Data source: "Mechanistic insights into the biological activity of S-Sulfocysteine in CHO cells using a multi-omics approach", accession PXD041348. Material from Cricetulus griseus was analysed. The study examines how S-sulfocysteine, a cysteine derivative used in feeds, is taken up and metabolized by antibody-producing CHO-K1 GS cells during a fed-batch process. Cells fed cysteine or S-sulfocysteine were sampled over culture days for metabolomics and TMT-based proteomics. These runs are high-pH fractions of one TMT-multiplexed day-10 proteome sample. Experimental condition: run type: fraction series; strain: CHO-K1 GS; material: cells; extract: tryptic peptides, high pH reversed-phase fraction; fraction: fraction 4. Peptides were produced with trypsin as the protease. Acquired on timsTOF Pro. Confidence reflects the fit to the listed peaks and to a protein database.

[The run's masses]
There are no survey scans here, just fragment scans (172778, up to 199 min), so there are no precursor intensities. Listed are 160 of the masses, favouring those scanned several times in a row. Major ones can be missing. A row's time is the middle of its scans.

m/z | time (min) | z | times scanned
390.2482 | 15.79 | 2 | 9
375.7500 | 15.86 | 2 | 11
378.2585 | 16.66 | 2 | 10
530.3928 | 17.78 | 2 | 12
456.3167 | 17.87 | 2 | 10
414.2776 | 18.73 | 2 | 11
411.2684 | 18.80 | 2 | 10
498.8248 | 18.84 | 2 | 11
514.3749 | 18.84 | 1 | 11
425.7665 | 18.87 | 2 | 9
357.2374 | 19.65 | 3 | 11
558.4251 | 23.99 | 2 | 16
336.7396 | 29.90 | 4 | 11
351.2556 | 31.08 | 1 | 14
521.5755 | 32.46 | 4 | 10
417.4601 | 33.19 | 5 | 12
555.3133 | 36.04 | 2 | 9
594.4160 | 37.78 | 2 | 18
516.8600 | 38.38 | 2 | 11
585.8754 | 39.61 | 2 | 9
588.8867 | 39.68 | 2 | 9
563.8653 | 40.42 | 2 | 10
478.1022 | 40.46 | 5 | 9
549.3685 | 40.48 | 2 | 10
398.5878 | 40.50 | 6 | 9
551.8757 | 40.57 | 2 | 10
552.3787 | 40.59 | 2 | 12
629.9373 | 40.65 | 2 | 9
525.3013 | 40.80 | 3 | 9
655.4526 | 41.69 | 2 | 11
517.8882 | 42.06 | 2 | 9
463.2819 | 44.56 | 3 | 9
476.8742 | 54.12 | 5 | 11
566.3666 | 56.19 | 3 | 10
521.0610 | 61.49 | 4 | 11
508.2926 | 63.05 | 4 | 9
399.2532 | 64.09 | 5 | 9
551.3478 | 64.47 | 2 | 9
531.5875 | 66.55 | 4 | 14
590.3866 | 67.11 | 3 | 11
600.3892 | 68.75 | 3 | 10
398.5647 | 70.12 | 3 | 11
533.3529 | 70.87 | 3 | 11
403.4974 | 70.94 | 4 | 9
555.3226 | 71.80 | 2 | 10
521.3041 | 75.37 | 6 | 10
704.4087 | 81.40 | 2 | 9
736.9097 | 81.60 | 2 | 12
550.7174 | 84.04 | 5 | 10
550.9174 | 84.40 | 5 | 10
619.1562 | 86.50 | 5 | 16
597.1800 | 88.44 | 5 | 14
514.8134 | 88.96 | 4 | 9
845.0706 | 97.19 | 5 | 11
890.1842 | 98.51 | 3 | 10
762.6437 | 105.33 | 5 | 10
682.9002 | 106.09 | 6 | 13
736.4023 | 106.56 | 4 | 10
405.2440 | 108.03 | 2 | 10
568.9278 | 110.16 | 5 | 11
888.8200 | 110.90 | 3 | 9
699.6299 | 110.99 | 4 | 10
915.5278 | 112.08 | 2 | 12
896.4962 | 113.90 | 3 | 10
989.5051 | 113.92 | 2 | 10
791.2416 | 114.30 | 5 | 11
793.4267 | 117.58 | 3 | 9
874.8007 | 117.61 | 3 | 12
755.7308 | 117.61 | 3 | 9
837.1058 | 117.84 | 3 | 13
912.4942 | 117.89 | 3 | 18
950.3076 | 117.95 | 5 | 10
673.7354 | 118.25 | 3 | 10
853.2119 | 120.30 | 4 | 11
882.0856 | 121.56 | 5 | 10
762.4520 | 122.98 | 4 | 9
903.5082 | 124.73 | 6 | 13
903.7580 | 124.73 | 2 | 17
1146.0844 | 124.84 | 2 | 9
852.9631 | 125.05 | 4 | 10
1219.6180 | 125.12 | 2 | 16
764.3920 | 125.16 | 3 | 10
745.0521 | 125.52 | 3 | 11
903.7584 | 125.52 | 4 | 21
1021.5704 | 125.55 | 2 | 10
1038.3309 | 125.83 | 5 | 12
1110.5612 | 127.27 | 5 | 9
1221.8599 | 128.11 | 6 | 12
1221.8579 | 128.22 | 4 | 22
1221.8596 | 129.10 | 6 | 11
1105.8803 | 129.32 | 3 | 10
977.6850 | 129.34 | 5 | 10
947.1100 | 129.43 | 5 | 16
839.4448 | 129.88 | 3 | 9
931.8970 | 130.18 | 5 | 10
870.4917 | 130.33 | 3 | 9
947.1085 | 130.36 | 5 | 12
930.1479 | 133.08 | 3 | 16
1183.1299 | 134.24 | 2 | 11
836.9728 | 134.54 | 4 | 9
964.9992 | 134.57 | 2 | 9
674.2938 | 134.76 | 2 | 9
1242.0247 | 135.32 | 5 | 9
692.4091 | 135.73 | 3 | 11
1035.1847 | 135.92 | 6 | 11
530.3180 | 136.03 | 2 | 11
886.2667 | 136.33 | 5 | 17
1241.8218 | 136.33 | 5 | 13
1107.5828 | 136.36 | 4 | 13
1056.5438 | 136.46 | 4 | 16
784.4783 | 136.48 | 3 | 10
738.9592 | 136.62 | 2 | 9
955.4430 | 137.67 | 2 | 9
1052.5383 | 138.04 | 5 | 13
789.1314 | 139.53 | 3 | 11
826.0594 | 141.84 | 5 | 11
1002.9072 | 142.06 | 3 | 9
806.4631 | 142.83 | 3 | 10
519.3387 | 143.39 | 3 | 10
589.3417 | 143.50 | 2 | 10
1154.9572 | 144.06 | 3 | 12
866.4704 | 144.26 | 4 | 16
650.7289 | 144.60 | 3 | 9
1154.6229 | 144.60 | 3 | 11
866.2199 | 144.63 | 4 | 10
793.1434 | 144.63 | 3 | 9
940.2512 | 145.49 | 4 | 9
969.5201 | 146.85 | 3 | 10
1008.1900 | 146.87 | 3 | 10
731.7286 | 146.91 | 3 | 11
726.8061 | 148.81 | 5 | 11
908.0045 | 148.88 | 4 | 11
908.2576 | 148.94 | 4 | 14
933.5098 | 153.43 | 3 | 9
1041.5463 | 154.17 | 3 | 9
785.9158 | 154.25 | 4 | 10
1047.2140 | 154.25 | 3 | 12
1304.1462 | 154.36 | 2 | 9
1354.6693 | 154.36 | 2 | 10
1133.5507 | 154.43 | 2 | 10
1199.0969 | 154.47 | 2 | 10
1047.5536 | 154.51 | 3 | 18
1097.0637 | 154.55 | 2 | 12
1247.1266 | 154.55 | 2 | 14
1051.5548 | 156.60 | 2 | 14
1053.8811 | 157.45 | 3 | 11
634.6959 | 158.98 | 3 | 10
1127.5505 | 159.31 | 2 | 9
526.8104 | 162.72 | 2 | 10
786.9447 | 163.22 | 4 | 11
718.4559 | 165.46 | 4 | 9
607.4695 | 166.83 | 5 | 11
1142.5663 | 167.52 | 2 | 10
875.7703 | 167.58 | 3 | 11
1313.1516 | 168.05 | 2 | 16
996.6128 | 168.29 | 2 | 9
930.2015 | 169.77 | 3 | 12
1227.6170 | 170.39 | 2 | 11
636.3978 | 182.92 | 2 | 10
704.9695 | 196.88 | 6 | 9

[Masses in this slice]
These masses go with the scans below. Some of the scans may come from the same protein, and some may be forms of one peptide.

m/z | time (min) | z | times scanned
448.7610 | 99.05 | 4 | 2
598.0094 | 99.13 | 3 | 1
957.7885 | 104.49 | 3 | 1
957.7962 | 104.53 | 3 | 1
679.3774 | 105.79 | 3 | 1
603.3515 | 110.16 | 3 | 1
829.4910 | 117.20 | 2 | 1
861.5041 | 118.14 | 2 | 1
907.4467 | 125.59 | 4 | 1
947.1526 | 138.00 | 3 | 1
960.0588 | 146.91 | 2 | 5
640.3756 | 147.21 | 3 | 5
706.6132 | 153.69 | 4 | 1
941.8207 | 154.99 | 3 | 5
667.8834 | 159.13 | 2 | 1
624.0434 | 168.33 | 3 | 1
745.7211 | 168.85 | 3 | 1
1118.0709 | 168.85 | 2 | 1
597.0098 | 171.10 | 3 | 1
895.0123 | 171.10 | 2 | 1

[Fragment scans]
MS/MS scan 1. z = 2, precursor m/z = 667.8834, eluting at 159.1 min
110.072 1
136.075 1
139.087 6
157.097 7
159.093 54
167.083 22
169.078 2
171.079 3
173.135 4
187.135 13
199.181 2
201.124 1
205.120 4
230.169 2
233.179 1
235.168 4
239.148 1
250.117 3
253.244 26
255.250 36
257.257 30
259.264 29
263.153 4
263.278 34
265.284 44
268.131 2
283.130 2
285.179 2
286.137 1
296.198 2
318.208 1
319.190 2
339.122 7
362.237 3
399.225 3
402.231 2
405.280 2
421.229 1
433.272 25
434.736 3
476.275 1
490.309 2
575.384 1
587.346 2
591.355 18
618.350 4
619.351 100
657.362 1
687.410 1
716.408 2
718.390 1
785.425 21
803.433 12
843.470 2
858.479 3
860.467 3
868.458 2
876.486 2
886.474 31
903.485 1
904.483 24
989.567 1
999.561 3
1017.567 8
Best match: [+304.2071]-GAWPSTLLSV
Match confidence: very strong
Not ruled out: none
Interpreted peaks: 159.093 -> immonium W, 201.124 -> internal LS, 205.120 -> y2, 268.131 -> internal PST-H2O, 286.137 -> internal PST, 318.208 -> y3, 362.237 -> b1, 399.225 -> internal PSTL, 405.280 -> a2, 433.272 -> b2, 591.355 -> a3, 619.351 -> b3, 716.408 -> b4, 785.425 -> b5-H2O, 803.433 -> b5, 876.486 -> a6, 886.474 -> b6-H2O, 904.483 -> b6, 989.567 -> a7, 999.561 -> b7-H2O, 1017.567 -> b7

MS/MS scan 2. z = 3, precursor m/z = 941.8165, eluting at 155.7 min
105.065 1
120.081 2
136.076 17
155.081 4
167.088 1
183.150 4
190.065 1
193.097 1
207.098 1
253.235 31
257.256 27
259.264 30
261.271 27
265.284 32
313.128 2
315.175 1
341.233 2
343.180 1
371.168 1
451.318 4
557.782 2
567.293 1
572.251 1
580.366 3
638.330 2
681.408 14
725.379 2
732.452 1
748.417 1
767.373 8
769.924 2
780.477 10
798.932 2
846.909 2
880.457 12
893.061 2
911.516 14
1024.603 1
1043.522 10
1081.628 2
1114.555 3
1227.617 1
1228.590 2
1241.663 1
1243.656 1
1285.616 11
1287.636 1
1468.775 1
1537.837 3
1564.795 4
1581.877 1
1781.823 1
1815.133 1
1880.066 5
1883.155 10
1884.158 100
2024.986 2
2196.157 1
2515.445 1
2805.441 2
Best match: [+304.2071]-MMAEIYANGPISC[+57.0215]GIMVTEK[+304.2071]
Match confidence: very strong
Not ruled out: none
Interpreted peaks: 136.076 -> immonium Y, 451.318 -> y1, 567.293 -> b2, 580.366 -> y2, 638.330 -> b3, 681.408 -> y3, 767.373 -> b4, 780.477 -> y4, 880.457 -> b5, 911.516 -> y5, 1024.603 -> y6, 1043.522 -> b6, 1081.628 -> y7, 1114.555 -> b7, 1228.590 -> b8, 1241.663 -> y8, 1285.616 -> b9, 1781.823 -> b14-H2O

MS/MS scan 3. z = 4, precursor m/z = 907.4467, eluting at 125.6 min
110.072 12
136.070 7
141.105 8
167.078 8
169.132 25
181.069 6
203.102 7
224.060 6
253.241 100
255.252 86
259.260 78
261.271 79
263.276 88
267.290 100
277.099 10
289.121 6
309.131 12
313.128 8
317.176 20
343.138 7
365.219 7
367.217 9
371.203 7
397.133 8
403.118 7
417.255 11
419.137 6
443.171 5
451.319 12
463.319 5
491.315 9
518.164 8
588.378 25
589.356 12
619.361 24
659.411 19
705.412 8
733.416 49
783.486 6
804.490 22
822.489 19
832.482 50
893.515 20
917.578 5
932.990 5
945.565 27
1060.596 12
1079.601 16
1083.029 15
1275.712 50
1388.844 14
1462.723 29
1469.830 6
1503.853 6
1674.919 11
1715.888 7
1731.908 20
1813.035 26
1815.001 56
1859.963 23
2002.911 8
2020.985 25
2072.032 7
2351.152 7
Best match: [+304.2071]-SVQNVIDC[+57.0215]GNAGSC[+57.0215]EGGNDLPVWAYAHK[+304.2071]
Match confidence: very strong
Not ruled out: none
Interpreted peaks: 110.072 -> immonium H, 451.319 -> y1, 463.319 -> a2, 491.315 -> b2, 588.378 -> y2, 659.411 -> y3, 733.416 -> b4, 804.490 -> a5, 822.489 -> y4, 832.482 -> b5, 893.515 -> y5, 917.578 -> a6, 945.565 -> b6, 1060.596 -> b7, 1079.601 -> y6, 1083.029 -> y17++, 1275.712 -> y8, 1462.723 -> b11, 1731.908 -> y13, 2020.985 -> y15

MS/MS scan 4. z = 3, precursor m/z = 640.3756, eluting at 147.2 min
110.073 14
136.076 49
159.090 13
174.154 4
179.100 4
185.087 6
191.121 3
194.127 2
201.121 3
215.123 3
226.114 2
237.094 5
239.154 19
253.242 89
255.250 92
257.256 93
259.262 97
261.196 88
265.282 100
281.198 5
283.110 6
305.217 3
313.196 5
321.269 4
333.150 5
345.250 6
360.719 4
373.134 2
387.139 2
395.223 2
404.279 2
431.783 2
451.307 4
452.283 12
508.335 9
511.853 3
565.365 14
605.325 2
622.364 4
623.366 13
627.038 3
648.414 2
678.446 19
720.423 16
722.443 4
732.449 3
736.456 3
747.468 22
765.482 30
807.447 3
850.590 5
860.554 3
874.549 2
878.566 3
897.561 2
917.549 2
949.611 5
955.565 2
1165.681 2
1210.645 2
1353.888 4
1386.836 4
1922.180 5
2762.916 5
Best match: [+304.2071]-FILSIAYSPDGK[+304.2071]
Match confidence: very strong
Not ruled out: none
Interpreted peaks: 136.076 -> immonium Y, 360.719 -> y4++, 395.223 -> y5-H2O++, 452.283 -> b1, 508.335 -> y2, 565.365 -> b2, 623.366 -> y3, 678.446 -> b3, 720.423 -> y4, 747.468 -> b4-H2O, 765.482 -> b4, 807.447 -> y5, 860.554 -> b5-H2O, 878.566 -> b5, 949.611 -> b6

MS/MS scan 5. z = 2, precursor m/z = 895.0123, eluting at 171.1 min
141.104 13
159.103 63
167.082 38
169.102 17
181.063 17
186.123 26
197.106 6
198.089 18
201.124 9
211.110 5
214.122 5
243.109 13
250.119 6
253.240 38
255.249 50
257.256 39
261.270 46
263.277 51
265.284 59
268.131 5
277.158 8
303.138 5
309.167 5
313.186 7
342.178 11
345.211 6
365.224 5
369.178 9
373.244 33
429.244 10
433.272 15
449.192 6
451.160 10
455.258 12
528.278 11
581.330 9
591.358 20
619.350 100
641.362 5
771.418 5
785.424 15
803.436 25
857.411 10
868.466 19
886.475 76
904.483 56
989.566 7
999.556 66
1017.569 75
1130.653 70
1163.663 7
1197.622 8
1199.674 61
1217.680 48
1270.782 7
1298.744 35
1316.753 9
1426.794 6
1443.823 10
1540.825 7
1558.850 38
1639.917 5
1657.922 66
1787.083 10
Relative to scan 1, this peptide measures about 454.26 Da heavier. Shared peaks include scan 1's b2, b3, b5, b6 and b7.
Best match: [+304.2071]-GAWPSTLLSVQNVI
Match confidence: very strong
Not ruled out: none
Interpreted peaks: 201.124 -> internal LS, 243.109 -> internal QN, 342.178 -> internal VQN, 345.211 -> y3, 433.272 -> b2, 455.258 -> y4-H2O, 591.358 -> a3, 619.350 -> b3, 641.362 -> y6-H2O, 785.424 -> b5-H2O, 803.436 -> b5, 886.475 -> b6-H2O, 904.483 -> b6, 989.566 -> a7, 999.556 -> b7-H2O, 1017.569 -> b7, 1130.653 -> b8, 1199.674 -> b9-H2O, 1217.680 -> b9, 1298.744 -> b10-H2O, 1316.753 -> b10, 1426.794 -> b11-H2O, 1540.825 -> b12-H2O, 1558.850 -> b12, 1639.917 -> b13-H2O, 1657.922 -> b13

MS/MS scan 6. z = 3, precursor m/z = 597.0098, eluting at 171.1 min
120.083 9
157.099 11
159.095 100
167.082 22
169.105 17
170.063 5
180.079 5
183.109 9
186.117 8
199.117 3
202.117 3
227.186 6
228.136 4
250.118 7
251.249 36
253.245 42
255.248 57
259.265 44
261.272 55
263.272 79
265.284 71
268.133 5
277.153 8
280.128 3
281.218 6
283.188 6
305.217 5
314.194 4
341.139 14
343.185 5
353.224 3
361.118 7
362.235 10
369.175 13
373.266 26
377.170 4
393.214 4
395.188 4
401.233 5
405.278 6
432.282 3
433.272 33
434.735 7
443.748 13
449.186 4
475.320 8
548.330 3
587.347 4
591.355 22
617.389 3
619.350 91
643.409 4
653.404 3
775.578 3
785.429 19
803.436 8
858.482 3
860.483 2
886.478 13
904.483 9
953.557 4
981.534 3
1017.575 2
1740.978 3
The same neutral mass as scan 5, at another charge and at about the same time. Shared peaks include scan 5's b2, b3, b5, b6 and b7.
Best match: [+304.2071]-GAWPSTLLSVQNVI
Match confidence: moderate
Not ruled out: none
Interpreted peaks: 362.235 -> b1, 405.278 -> a2, 433.272 -> b2, 591.355 -> a3, 619.350 -> b3, 785.429 -> b5-H2O, 803.436 -> b5, 886.478 -> b6-H2O, 904.483 -> b6, 1017.575 -> b7

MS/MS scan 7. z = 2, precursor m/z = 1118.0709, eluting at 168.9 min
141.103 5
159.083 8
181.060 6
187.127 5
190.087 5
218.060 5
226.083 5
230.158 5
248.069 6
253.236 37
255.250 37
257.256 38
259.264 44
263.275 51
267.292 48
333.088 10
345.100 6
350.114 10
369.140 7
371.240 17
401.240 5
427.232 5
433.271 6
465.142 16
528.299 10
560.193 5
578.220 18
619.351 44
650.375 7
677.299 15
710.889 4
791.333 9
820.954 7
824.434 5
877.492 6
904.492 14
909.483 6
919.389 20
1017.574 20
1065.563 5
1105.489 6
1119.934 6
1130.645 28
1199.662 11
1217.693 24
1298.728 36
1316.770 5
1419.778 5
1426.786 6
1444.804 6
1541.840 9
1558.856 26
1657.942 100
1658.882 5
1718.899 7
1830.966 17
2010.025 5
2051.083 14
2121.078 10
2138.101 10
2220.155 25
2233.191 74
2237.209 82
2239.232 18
Against scan 5, this peptide measures about 446.12 Da heavier. Shared peaks include that scan's b3, b6, b7, b8, b9, b10, b12 and b13. Shifted by that mass: scan 5's y3 to 791.333 (y7 here).
Best match: [+304.2071]-GAWPSTLLSVQNVIDC[+57.0215]GN
Match confidence: very strong
Not ruled out: none
Interpreted peaks: 333.088 -> y3-NH3, 350.114 -> y3, 433.271 -> b2, 465.142 -> y4, 578.220 -> y5, 619.351 -> b3, 677.299 -> y6, 791.333 -> y7, 904.492 -> b6, 919.389 -> y8, 1017.574 -> b7, 1105.489 -> y10, 1130.645 -> b8, 1199.662 -> b9-H2O, 1217.693 -> b9, 1298.728 -> b10-H2O, 1316.770 -> b10, 1426.786 -> b11-H2O, 1444.804 -> b11, 1541.840 -> b12-NH3, 1558.856 -> b12, 1657.942 -> b13

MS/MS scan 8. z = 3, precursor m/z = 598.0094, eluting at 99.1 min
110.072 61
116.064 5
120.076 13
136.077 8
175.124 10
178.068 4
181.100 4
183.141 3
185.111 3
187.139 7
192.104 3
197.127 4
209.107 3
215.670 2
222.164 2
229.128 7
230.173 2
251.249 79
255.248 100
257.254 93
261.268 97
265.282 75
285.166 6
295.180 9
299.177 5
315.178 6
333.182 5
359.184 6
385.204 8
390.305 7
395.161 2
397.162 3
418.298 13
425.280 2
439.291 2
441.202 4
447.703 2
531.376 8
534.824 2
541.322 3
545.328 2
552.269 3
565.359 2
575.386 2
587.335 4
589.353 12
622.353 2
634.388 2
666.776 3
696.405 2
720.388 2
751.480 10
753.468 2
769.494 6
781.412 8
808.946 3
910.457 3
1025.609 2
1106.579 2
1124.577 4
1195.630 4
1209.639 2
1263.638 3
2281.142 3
Best match: [+304.2071]-LLHTLEGHAMPIR
Match confidence: very strong
Not ruled out: none
Interpreted peaks: 110.072 -> immonium H, 390.305 -> a1, 418.298 -> b1, 531.376 -> b2, 534.824 -> b7++, 587.335 -> y5, 751.480 -> b4-H2O, 769.494 -> b4, 781.412 -> y7, 910.457 -> y8, 1106.579 -> y10-H2O, 1124.577 -> y10

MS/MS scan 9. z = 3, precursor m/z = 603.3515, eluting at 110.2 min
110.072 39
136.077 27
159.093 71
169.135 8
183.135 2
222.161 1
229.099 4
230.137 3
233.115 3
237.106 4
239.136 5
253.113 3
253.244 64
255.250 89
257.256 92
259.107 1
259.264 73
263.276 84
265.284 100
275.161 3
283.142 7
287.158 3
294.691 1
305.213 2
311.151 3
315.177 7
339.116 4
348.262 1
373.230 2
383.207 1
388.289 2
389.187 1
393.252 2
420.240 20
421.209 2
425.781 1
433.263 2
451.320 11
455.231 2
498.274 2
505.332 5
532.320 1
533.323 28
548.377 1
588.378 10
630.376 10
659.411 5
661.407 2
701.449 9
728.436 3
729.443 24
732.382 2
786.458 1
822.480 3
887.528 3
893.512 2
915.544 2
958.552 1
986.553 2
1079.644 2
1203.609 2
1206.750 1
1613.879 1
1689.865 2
Relative to scan 3, this peptide measures about 1818.73 Da lighter. Shared peaks include scan 3's y1, y2, y3, y4 and y5.
Best match: [+304.2071]-DLPVWAYAHK[+304.2071]
Match confidence: very strong
Not ruled out: none
Interpreted peaks: 110.072 -> immonium H, 136.077 -> immonium Y, 159.093 -> immonium W, 294.691 -> y2++, 305.213 -> whole tag, 383.207 -> internal PVW, 420.240 -> b1, 451.320 -> y1, 505.332 -> a2, 533.323 -> b2, 588.378 -> y2, 630.376 -> b3, 659.411 -> y3, 701.449 -> a4, 729.443 -> b4, 822.480 -> y4, 893.512 -> y5, 986.553 -> b6

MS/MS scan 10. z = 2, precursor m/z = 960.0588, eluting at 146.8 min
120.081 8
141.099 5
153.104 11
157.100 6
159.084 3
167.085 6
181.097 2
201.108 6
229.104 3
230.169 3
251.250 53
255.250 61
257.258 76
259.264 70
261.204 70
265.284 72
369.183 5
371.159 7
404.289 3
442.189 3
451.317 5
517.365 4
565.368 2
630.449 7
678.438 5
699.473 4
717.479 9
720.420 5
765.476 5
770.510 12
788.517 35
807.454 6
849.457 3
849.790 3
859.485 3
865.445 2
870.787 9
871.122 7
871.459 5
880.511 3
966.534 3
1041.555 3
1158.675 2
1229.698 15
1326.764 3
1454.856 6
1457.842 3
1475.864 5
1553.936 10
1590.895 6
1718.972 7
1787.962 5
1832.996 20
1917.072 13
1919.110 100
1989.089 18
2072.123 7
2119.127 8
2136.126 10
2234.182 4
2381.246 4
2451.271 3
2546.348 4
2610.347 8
Same neutral mass as scan 4, in a different charge state and at about the same time. Recurring here: scan 4's b2, b3, b4, y4 and y5.
Best match: [+304.2071]-FILSIAYSPDGK[+304.2071]
Match confidence: strong
Not ruled out: none
Interpreted peaks: 120.081 -> immonium F, 451.317 -> y1, 565.368 -> b2, 678.438 -> b3, 720.420 -> y4, 765.476 -> b4, 807.454 -> y5, 1041.555 -> y7, 1919.110 -> p
Likely co-fragmented peptide: [+304.2071]-VIISAPSADAPMFVM[+15.9949]GVNQDK[+304.2071]YDNSLK[+304.2071] [z=4] - 517.365 -> b2, 630.449 -> b3, 717.479 -> b4, 788.517 -> b5, 1158.675 -> b9, 1229.698 -> b10, 1326.764 -> b11, 1475.864 -> y7, 1590.895 -> y8, 1832.996 -> y10, 1989.089 -> y12, 2136.126 -> y13, 2610.347 -> y17

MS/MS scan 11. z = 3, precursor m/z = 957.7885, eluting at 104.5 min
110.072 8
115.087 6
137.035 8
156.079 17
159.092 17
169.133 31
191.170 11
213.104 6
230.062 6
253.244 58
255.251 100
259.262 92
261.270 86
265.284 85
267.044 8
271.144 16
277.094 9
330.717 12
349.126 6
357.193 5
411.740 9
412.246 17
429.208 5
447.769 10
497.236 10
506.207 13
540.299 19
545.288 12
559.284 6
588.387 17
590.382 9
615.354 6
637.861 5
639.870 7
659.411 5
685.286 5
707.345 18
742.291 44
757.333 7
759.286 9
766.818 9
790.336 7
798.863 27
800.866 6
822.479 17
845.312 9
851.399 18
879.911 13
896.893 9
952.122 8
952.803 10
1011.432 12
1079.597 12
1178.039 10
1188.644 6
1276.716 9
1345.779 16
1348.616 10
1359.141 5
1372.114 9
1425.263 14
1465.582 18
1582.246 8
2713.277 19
Compared with scan 3, this peptide measures about 755.41 Da lighter. Recurring here: that scan's y2, y3, y4 and y6.
Best match: [+304.2071]-C[+57.0215]GNAGSC[+57.0215]EGGNDLPVWAYAHK[+304.2071]
Match confidence: strong
Not ruled out: none
Interpreted peaks: 110.072 -> immonium H, 159.092 -> immonium W, 411.740 -> y4++, 540.299 -> y6++, 588.387 -> y2, 659.411 -> y3, 707.345 -> b4, 822.479 -> y4, 851.399 -> b6, 952.122 -> p-NH3+++, 1011.432 -> b7, 1079.597 -> y6, 1465.582 -> b12-H2O

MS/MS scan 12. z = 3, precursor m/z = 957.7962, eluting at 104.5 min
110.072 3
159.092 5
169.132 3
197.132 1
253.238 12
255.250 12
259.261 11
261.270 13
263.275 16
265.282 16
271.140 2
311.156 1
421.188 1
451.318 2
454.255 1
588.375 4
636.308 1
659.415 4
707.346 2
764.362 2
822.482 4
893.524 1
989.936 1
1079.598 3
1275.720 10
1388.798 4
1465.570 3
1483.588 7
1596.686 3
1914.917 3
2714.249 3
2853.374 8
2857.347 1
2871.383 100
The same precursor as scan 11 and at about the same time. Shared peaks include that scan's b4, y2, y3, y4 and y6.
Best match: [+304.2071]-C[+57.0215]GNAGSC[+57.0215]EGGNDLPVWAYAHK[+304.2071]
Match confidence: very strong
Not ruled out: none
Interpreted peaks: 110.072 -> immonium H, 159.092 -> immonium W, 421.188 -> internal WAY, 451.318 -> y1, 588.375 -> y2, 636.308 -> b3, 659.415 -> y3, 707.346 -> b4, 764.362 -> b5, 822.482 -> y4, 893.524 -> y5, 1079.598 -> y6, 1275.720 -> y8, 1388.798 -> y9, 1465.570 -> b12-H2O, 1483.588 -> b12, 1596.686 -> b13, 2871.383 -> p

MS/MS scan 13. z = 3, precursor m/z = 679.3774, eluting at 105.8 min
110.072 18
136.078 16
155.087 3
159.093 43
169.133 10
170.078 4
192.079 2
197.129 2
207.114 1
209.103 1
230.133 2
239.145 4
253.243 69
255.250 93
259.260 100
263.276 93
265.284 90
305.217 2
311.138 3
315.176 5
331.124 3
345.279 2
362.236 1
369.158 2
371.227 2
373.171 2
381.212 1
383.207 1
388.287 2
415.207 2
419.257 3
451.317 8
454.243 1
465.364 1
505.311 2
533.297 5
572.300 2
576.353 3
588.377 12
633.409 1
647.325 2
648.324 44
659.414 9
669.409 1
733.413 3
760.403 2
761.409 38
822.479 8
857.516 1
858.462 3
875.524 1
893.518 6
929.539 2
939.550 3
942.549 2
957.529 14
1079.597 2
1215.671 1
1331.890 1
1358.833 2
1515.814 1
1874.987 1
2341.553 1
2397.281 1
Relative to scan 9, the neutral mass is about 228.08 Da heavier. Recurring here: that scan's y1, y2, y3, y4 and y5. Shifted by that mass: that scan's b1 to 648.324 (b4 here), b2 to 761.409 (b5 here), b3 to 858.462 (b6 here), b4 to 957.529 (b7 here).
Best match: [+304.2071]-GGNDLPVWAYAHK[+304.2071]
Match confidence: very strong
Not ruled out: none
Interpreted peaks: 110.072 -> immonium H, 136.078 -> immonium Y, 159.093 -> immonium W, 362.236 -> b1, 383.207 -> internal PVW, 419.257 -> b2, 451.317 -> y1, 454.243 -> internal PVWA, 505.311 -> a3, 533.297 -> b3, 588.377 -> y2, 648.324 -> b4, 659.414 -> y3, 733.413 -> a5, 761.409 -> b5, 822.479 -> y4, 858.462 -> b6, 893.518 -> y5, 929.539 -> a7, 957.529 -> b7, 1079.597 -> y6

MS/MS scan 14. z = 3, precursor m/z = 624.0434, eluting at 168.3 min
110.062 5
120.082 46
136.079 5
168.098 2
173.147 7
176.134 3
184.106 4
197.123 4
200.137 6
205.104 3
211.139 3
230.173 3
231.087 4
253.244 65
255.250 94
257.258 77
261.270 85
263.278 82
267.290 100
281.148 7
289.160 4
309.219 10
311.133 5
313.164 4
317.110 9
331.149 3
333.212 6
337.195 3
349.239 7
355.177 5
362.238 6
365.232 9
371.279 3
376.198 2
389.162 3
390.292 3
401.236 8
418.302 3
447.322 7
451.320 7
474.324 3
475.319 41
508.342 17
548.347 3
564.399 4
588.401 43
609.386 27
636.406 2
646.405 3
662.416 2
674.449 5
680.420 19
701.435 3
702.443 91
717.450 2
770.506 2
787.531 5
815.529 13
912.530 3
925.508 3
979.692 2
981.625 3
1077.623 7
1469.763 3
Best match: [+304.2071]-GIINIFDIATGK[+304.2071]
Match confidence: very strong
Not ruled out: none
Interpreted peaks: 120.082 -> immonium F, 362.238 -> b1, 447.322 -> a2, 451.320 -> y1, 475.319 -> b2, 508.342 -> y2, 588.401 -> b3, 609.386 -> y3, 662.416 -> y4-H2O, 674.449 -> a4, 680.420 -> y4, 702.443 -> b4, 787.531 -> a5, 815.529 -> b5, 1077.623 -> b7

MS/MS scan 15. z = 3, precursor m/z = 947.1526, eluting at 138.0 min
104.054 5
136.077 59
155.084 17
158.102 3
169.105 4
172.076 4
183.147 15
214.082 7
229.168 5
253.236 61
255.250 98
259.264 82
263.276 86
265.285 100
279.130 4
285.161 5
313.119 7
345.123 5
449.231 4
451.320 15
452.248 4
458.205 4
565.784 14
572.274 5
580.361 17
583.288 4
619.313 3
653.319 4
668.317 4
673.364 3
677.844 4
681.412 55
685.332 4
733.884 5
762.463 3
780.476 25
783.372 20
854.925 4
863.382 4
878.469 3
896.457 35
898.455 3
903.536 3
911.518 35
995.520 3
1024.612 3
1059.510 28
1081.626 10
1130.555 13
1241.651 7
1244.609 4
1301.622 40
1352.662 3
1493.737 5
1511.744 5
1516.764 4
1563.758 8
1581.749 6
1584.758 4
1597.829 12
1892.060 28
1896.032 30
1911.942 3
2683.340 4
Relative to scan 2, this peptide measures about 16.01 Da heavier. The peaks in common include that scan's y1, y2, y3, y4, y5, y6, y7 and y8. Moved by the same mass: scan 2's b2 to 583.288, b4 to 783.372, b5 to 896.457, b6 to 1059.510, b7 to 1130.555.
Best match: [+304.2071]-M[+15.9949]MAEIYANGPISC[+57.0215]GIMVTEK[+304.2071]
Match confidence: strong
Not ruled out: [+304.2071]-MM[+15.9949]AEIYANGPISC[+57.0215]GIMVTEK[+304.2071] - very weak
The peaks do not settle the modification site.
Interpreted peaks (top candidate): 104.054 -> immonium M, 136.077 -> immonium Y, 451.320 -> y1, 452.248 -> b1, 458.205 -> internal PISC[+57.0215], 580.361 -> y2, 583.288 -> b2, 681.412 -> y3, 762.463 -> y4-H2O, 780.476 -> y4, 783.372 -> b4, 896.457 -> b5, 911.518 -> y5, 995.520 -> b6-CH4SO, 1024.612 -> y6, 1059.510 -> b6, 1081.626 -> y7, 1130.555 -> b7, 1241.651 -> y8, 1244.609 -> b8, 1301.622 -> b9, 1493.737 -> b11-H2O, 1511.744 -> b11, 1581.749 -> b12-NH3

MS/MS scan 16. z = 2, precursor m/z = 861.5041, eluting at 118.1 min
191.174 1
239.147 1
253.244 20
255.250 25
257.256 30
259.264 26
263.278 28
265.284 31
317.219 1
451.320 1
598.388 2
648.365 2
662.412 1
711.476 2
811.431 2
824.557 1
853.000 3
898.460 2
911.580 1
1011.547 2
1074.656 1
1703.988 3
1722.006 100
Best match: [+304.2071]-TNQYSILFK[+304.2071]
Match confidence: strong
Not ruled out: none
Interpreted peaks: 451.320 -> y1, 598.388 -> y2, 648.365 -> b3, 711.476 -> y3, 811.431 -> b4, 824.557 -> y4, 853.000 -> p-NH3++, 898.460 -> b5, 911.580 -> y5, 1011.547 -> b6, 1074.656 -> y6, 1722.006 -> p

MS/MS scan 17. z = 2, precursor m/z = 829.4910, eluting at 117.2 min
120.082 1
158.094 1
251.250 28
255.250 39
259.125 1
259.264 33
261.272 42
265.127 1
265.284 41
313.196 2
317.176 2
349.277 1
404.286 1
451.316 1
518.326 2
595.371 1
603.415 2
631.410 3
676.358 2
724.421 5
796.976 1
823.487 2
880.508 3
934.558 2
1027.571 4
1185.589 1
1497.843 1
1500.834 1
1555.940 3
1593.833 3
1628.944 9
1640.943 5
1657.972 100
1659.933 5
Best match: [+304.2071]-VNIFGVESGK[+304.2071]
Match confidence: strong
Not ruled out: none
Interpreted peaks: 120.082 -> immonium F, 404.286 -> b1, 451.316 -> y1, 518.326 -> b2, 595.371 -> y3, 603.415 -> a3, 631.410 -> b3, 724.421 -> y4, 823.487 -> y5, 880.508 -> y6, 934.558 -> b6, 1027.571 -> y7, 1657.972 -> p

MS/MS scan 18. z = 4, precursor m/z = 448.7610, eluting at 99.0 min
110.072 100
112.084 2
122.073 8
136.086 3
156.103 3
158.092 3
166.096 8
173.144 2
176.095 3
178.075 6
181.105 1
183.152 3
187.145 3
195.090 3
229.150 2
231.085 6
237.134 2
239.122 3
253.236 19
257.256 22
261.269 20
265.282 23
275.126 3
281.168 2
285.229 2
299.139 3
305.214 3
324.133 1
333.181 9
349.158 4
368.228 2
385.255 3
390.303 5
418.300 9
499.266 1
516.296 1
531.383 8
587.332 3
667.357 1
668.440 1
Same neutral mass as scan 8, at another charge and at about the same time. Recurring here: scan 8's b1, b2 and y5.
Best match: [+304.2071]-LLHTLEGHAMPIR
Match confidence: very strong
Not ruled out: none
Interpreted peaks: 110.072 -> immonium H, 158.092 -> y1-NH3, 305.214 -> whole tag, 368.228 -> y3-NH3, 385.255 -> y3, 390.303 -> a1, 418.300 -> b1, 499.266 -> y4-NH3, 516.296 -> y4, 531.383 -> b2, 587.332 -> y5, 668.440 -> b3

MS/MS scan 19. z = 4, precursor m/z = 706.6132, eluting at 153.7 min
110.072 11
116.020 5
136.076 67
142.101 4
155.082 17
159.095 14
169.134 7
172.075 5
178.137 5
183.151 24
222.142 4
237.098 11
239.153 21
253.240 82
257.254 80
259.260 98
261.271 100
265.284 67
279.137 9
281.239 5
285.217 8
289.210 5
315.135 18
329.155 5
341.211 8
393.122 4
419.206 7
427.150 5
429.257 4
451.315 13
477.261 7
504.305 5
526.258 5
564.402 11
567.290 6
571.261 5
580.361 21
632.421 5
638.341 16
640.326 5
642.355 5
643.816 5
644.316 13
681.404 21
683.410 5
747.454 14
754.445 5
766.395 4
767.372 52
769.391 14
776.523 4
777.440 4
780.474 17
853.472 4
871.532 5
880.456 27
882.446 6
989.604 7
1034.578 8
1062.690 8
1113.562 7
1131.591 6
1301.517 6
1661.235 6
Same neutral mass as scan 2, in a different charge state, but 2 min earlier. Recurring here: that scan's b2, b3, b4, b5, y1, y2, y3 and y4.
Best match: [+304.2071]-MMAEIYANGPISC[+57.0215]GIMVTEK[+304.2071]
Match confidence: strong
Not ruled out: none
Interpreted peaks: 136.076 -> immonium Y, 341.211 -> y3++, 451.315 -> y1, 567.290 -> b2, 580.361 -> y2, 638.341 -> b3, 681.404 -> y3, 767.372 -> b4, 780.474 -> y4, 880.456 -> b5, 882.446 -> y14-NH3++

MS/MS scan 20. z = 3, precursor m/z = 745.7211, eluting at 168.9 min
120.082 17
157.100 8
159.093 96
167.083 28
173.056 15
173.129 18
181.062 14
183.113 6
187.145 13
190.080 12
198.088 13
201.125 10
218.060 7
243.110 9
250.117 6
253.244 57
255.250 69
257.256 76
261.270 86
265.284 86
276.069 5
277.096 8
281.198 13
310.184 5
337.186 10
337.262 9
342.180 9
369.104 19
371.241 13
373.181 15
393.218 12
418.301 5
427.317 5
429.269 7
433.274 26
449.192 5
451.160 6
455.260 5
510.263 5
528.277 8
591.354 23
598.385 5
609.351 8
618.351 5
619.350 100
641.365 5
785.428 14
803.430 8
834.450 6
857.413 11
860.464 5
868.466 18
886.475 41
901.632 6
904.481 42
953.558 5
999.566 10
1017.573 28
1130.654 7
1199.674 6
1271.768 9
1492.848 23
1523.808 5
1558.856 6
Same neutral mass as scan 7, in a different charge state and at about the same time. Shared peaks include that scan's b2, b3, b6, b7, b8 and b12.
Best match: [+304.2071]-GAWPSTLLSVQNVIDC[+57.0215]GN
Match confidence: strong
Not ruled out: none
Interpreted peaks: 159.093 -> immonium W, 173.056 -> y2-NH3, 190.080 -> y2, 433.274 -> b2, 455.260 -> internal QNVI, 591.354 -> a3, 619.350 -> b3, 785.428 -> b5-H2O, 803.430 -> b5, 886.475 -> b6-H2O, 904.481 -> b6, 999.566 -> b7-H2O, 1017.573 -> b7, 1130.654 -> b8, 1199.674 -> b9-H2O, 1558.856 -> b12

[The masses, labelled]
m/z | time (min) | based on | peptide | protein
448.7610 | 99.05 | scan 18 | [+304.2071]-LLHTLEGHAMPIR | Superkiller complex protein 8 (A0A061I8X0)
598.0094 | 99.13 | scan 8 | [+304.2071]-LLHTLEGHAMPIR | Superkiller complex protein 8 (A0A061I8X0)
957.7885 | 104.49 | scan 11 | [+304.2071]-C[+57.0215]GNAGSC[+57.0215]EGGNDLPVWAYAHK[+304.2071] | ctsz
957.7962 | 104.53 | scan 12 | [+304.2071]-C[+57.0215]GNAGSC[+57.0215]EGGNDLPVWAYAHK[+304.2071] | ctsz
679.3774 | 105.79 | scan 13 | [+304.2071]-GGNDLPVWAYAHK[+304.2071] | ctsz
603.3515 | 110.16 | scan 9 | [+304.2071]-DLPVWAYAHK[+304.2071] | ctsz
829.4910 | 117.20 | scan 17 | [+304.2071]-VNIFGVESGK[+304.2071] | Superkiller complex protein 8 (A0A061I8X0)
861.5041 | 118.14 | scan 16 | [+304.2071]-TNQYSILFK[+304.2071] | Superkiller complex protein 8 (A0A061I8X0)
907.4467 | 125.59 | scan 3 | [+304.2071]-SVQNVIDC[+57.0215]GNAGSC[+57.0215]EGGNDLPVWAYAHK[+304.2071] | ctsz
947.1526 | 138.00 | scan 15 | [+304.2071]-M[+15.9949]MAEIYANGPISC[+57.0215]GIMVTEK[+304.2071] (site uncertain) | ctsz
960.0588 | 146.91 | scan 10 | [+304.2071]-FILSIAYSPDGK[+304.2071] | Superkiller complex protein 8 (A0A061I8X0)
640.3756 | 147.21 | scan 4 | [+304.2071]-FILSIAYSPDGK[+304.2071] | Superkiller complex protein 8 (A0A061I8X0)
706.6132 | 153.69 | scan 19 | [+304.2071]-MMAEIYANGPISC[+57.0215]GIMVTEK[+304.2071] | ctsz
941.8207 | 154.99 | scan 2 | [+304.2071]-MMAEIYANGPISC[+57.0215]GIMVTEK[+304.2071] | ctsz
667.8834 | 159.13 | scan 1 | [+304.2071]-GAWPSTLLSV | ctsz
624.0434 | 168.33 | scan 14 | [+304.2071]-GIINIFDIATGK[+304.2071] | Superkiller complex protein 8 (A0A061I8X0)
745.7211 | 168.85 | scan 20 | [+304.2071]-GAWPSTLLSVQNVIDC[+57.0215]GN | ctsz
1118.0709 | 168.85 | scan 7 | [+304.2071]-GAWPSTLLSVQNVIDC[+57.0215]GN | ctsz
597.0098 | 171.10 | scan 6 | [+304.2071]-GAWPSTLLSVQNVI (uncertain) | ctsz, if the peptide is right
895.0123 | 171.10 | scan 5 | [+304.2071]-GAWPSTLLSVQNVI | ctsz

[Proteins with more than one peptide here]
- Scans 1, 2, 3, 5, 7, 9, 11, 12, 13, 15, 19 and 20: 8 peptides of Cathepsin Z (ctsz, Q9EPP7). These scans cover residues 113-148 and 204-223 of its 306 residues. Scan 6 may belong here too.
- Scans 4, 8, 10, 14, 16, 17 and 18: 5 peptides of Superkiller complex protein 8 (H671_4g11830, A0A061I8X0). These scans cover residues 41-49, 169-178, 189-200 and 209-233 of its 344 residues.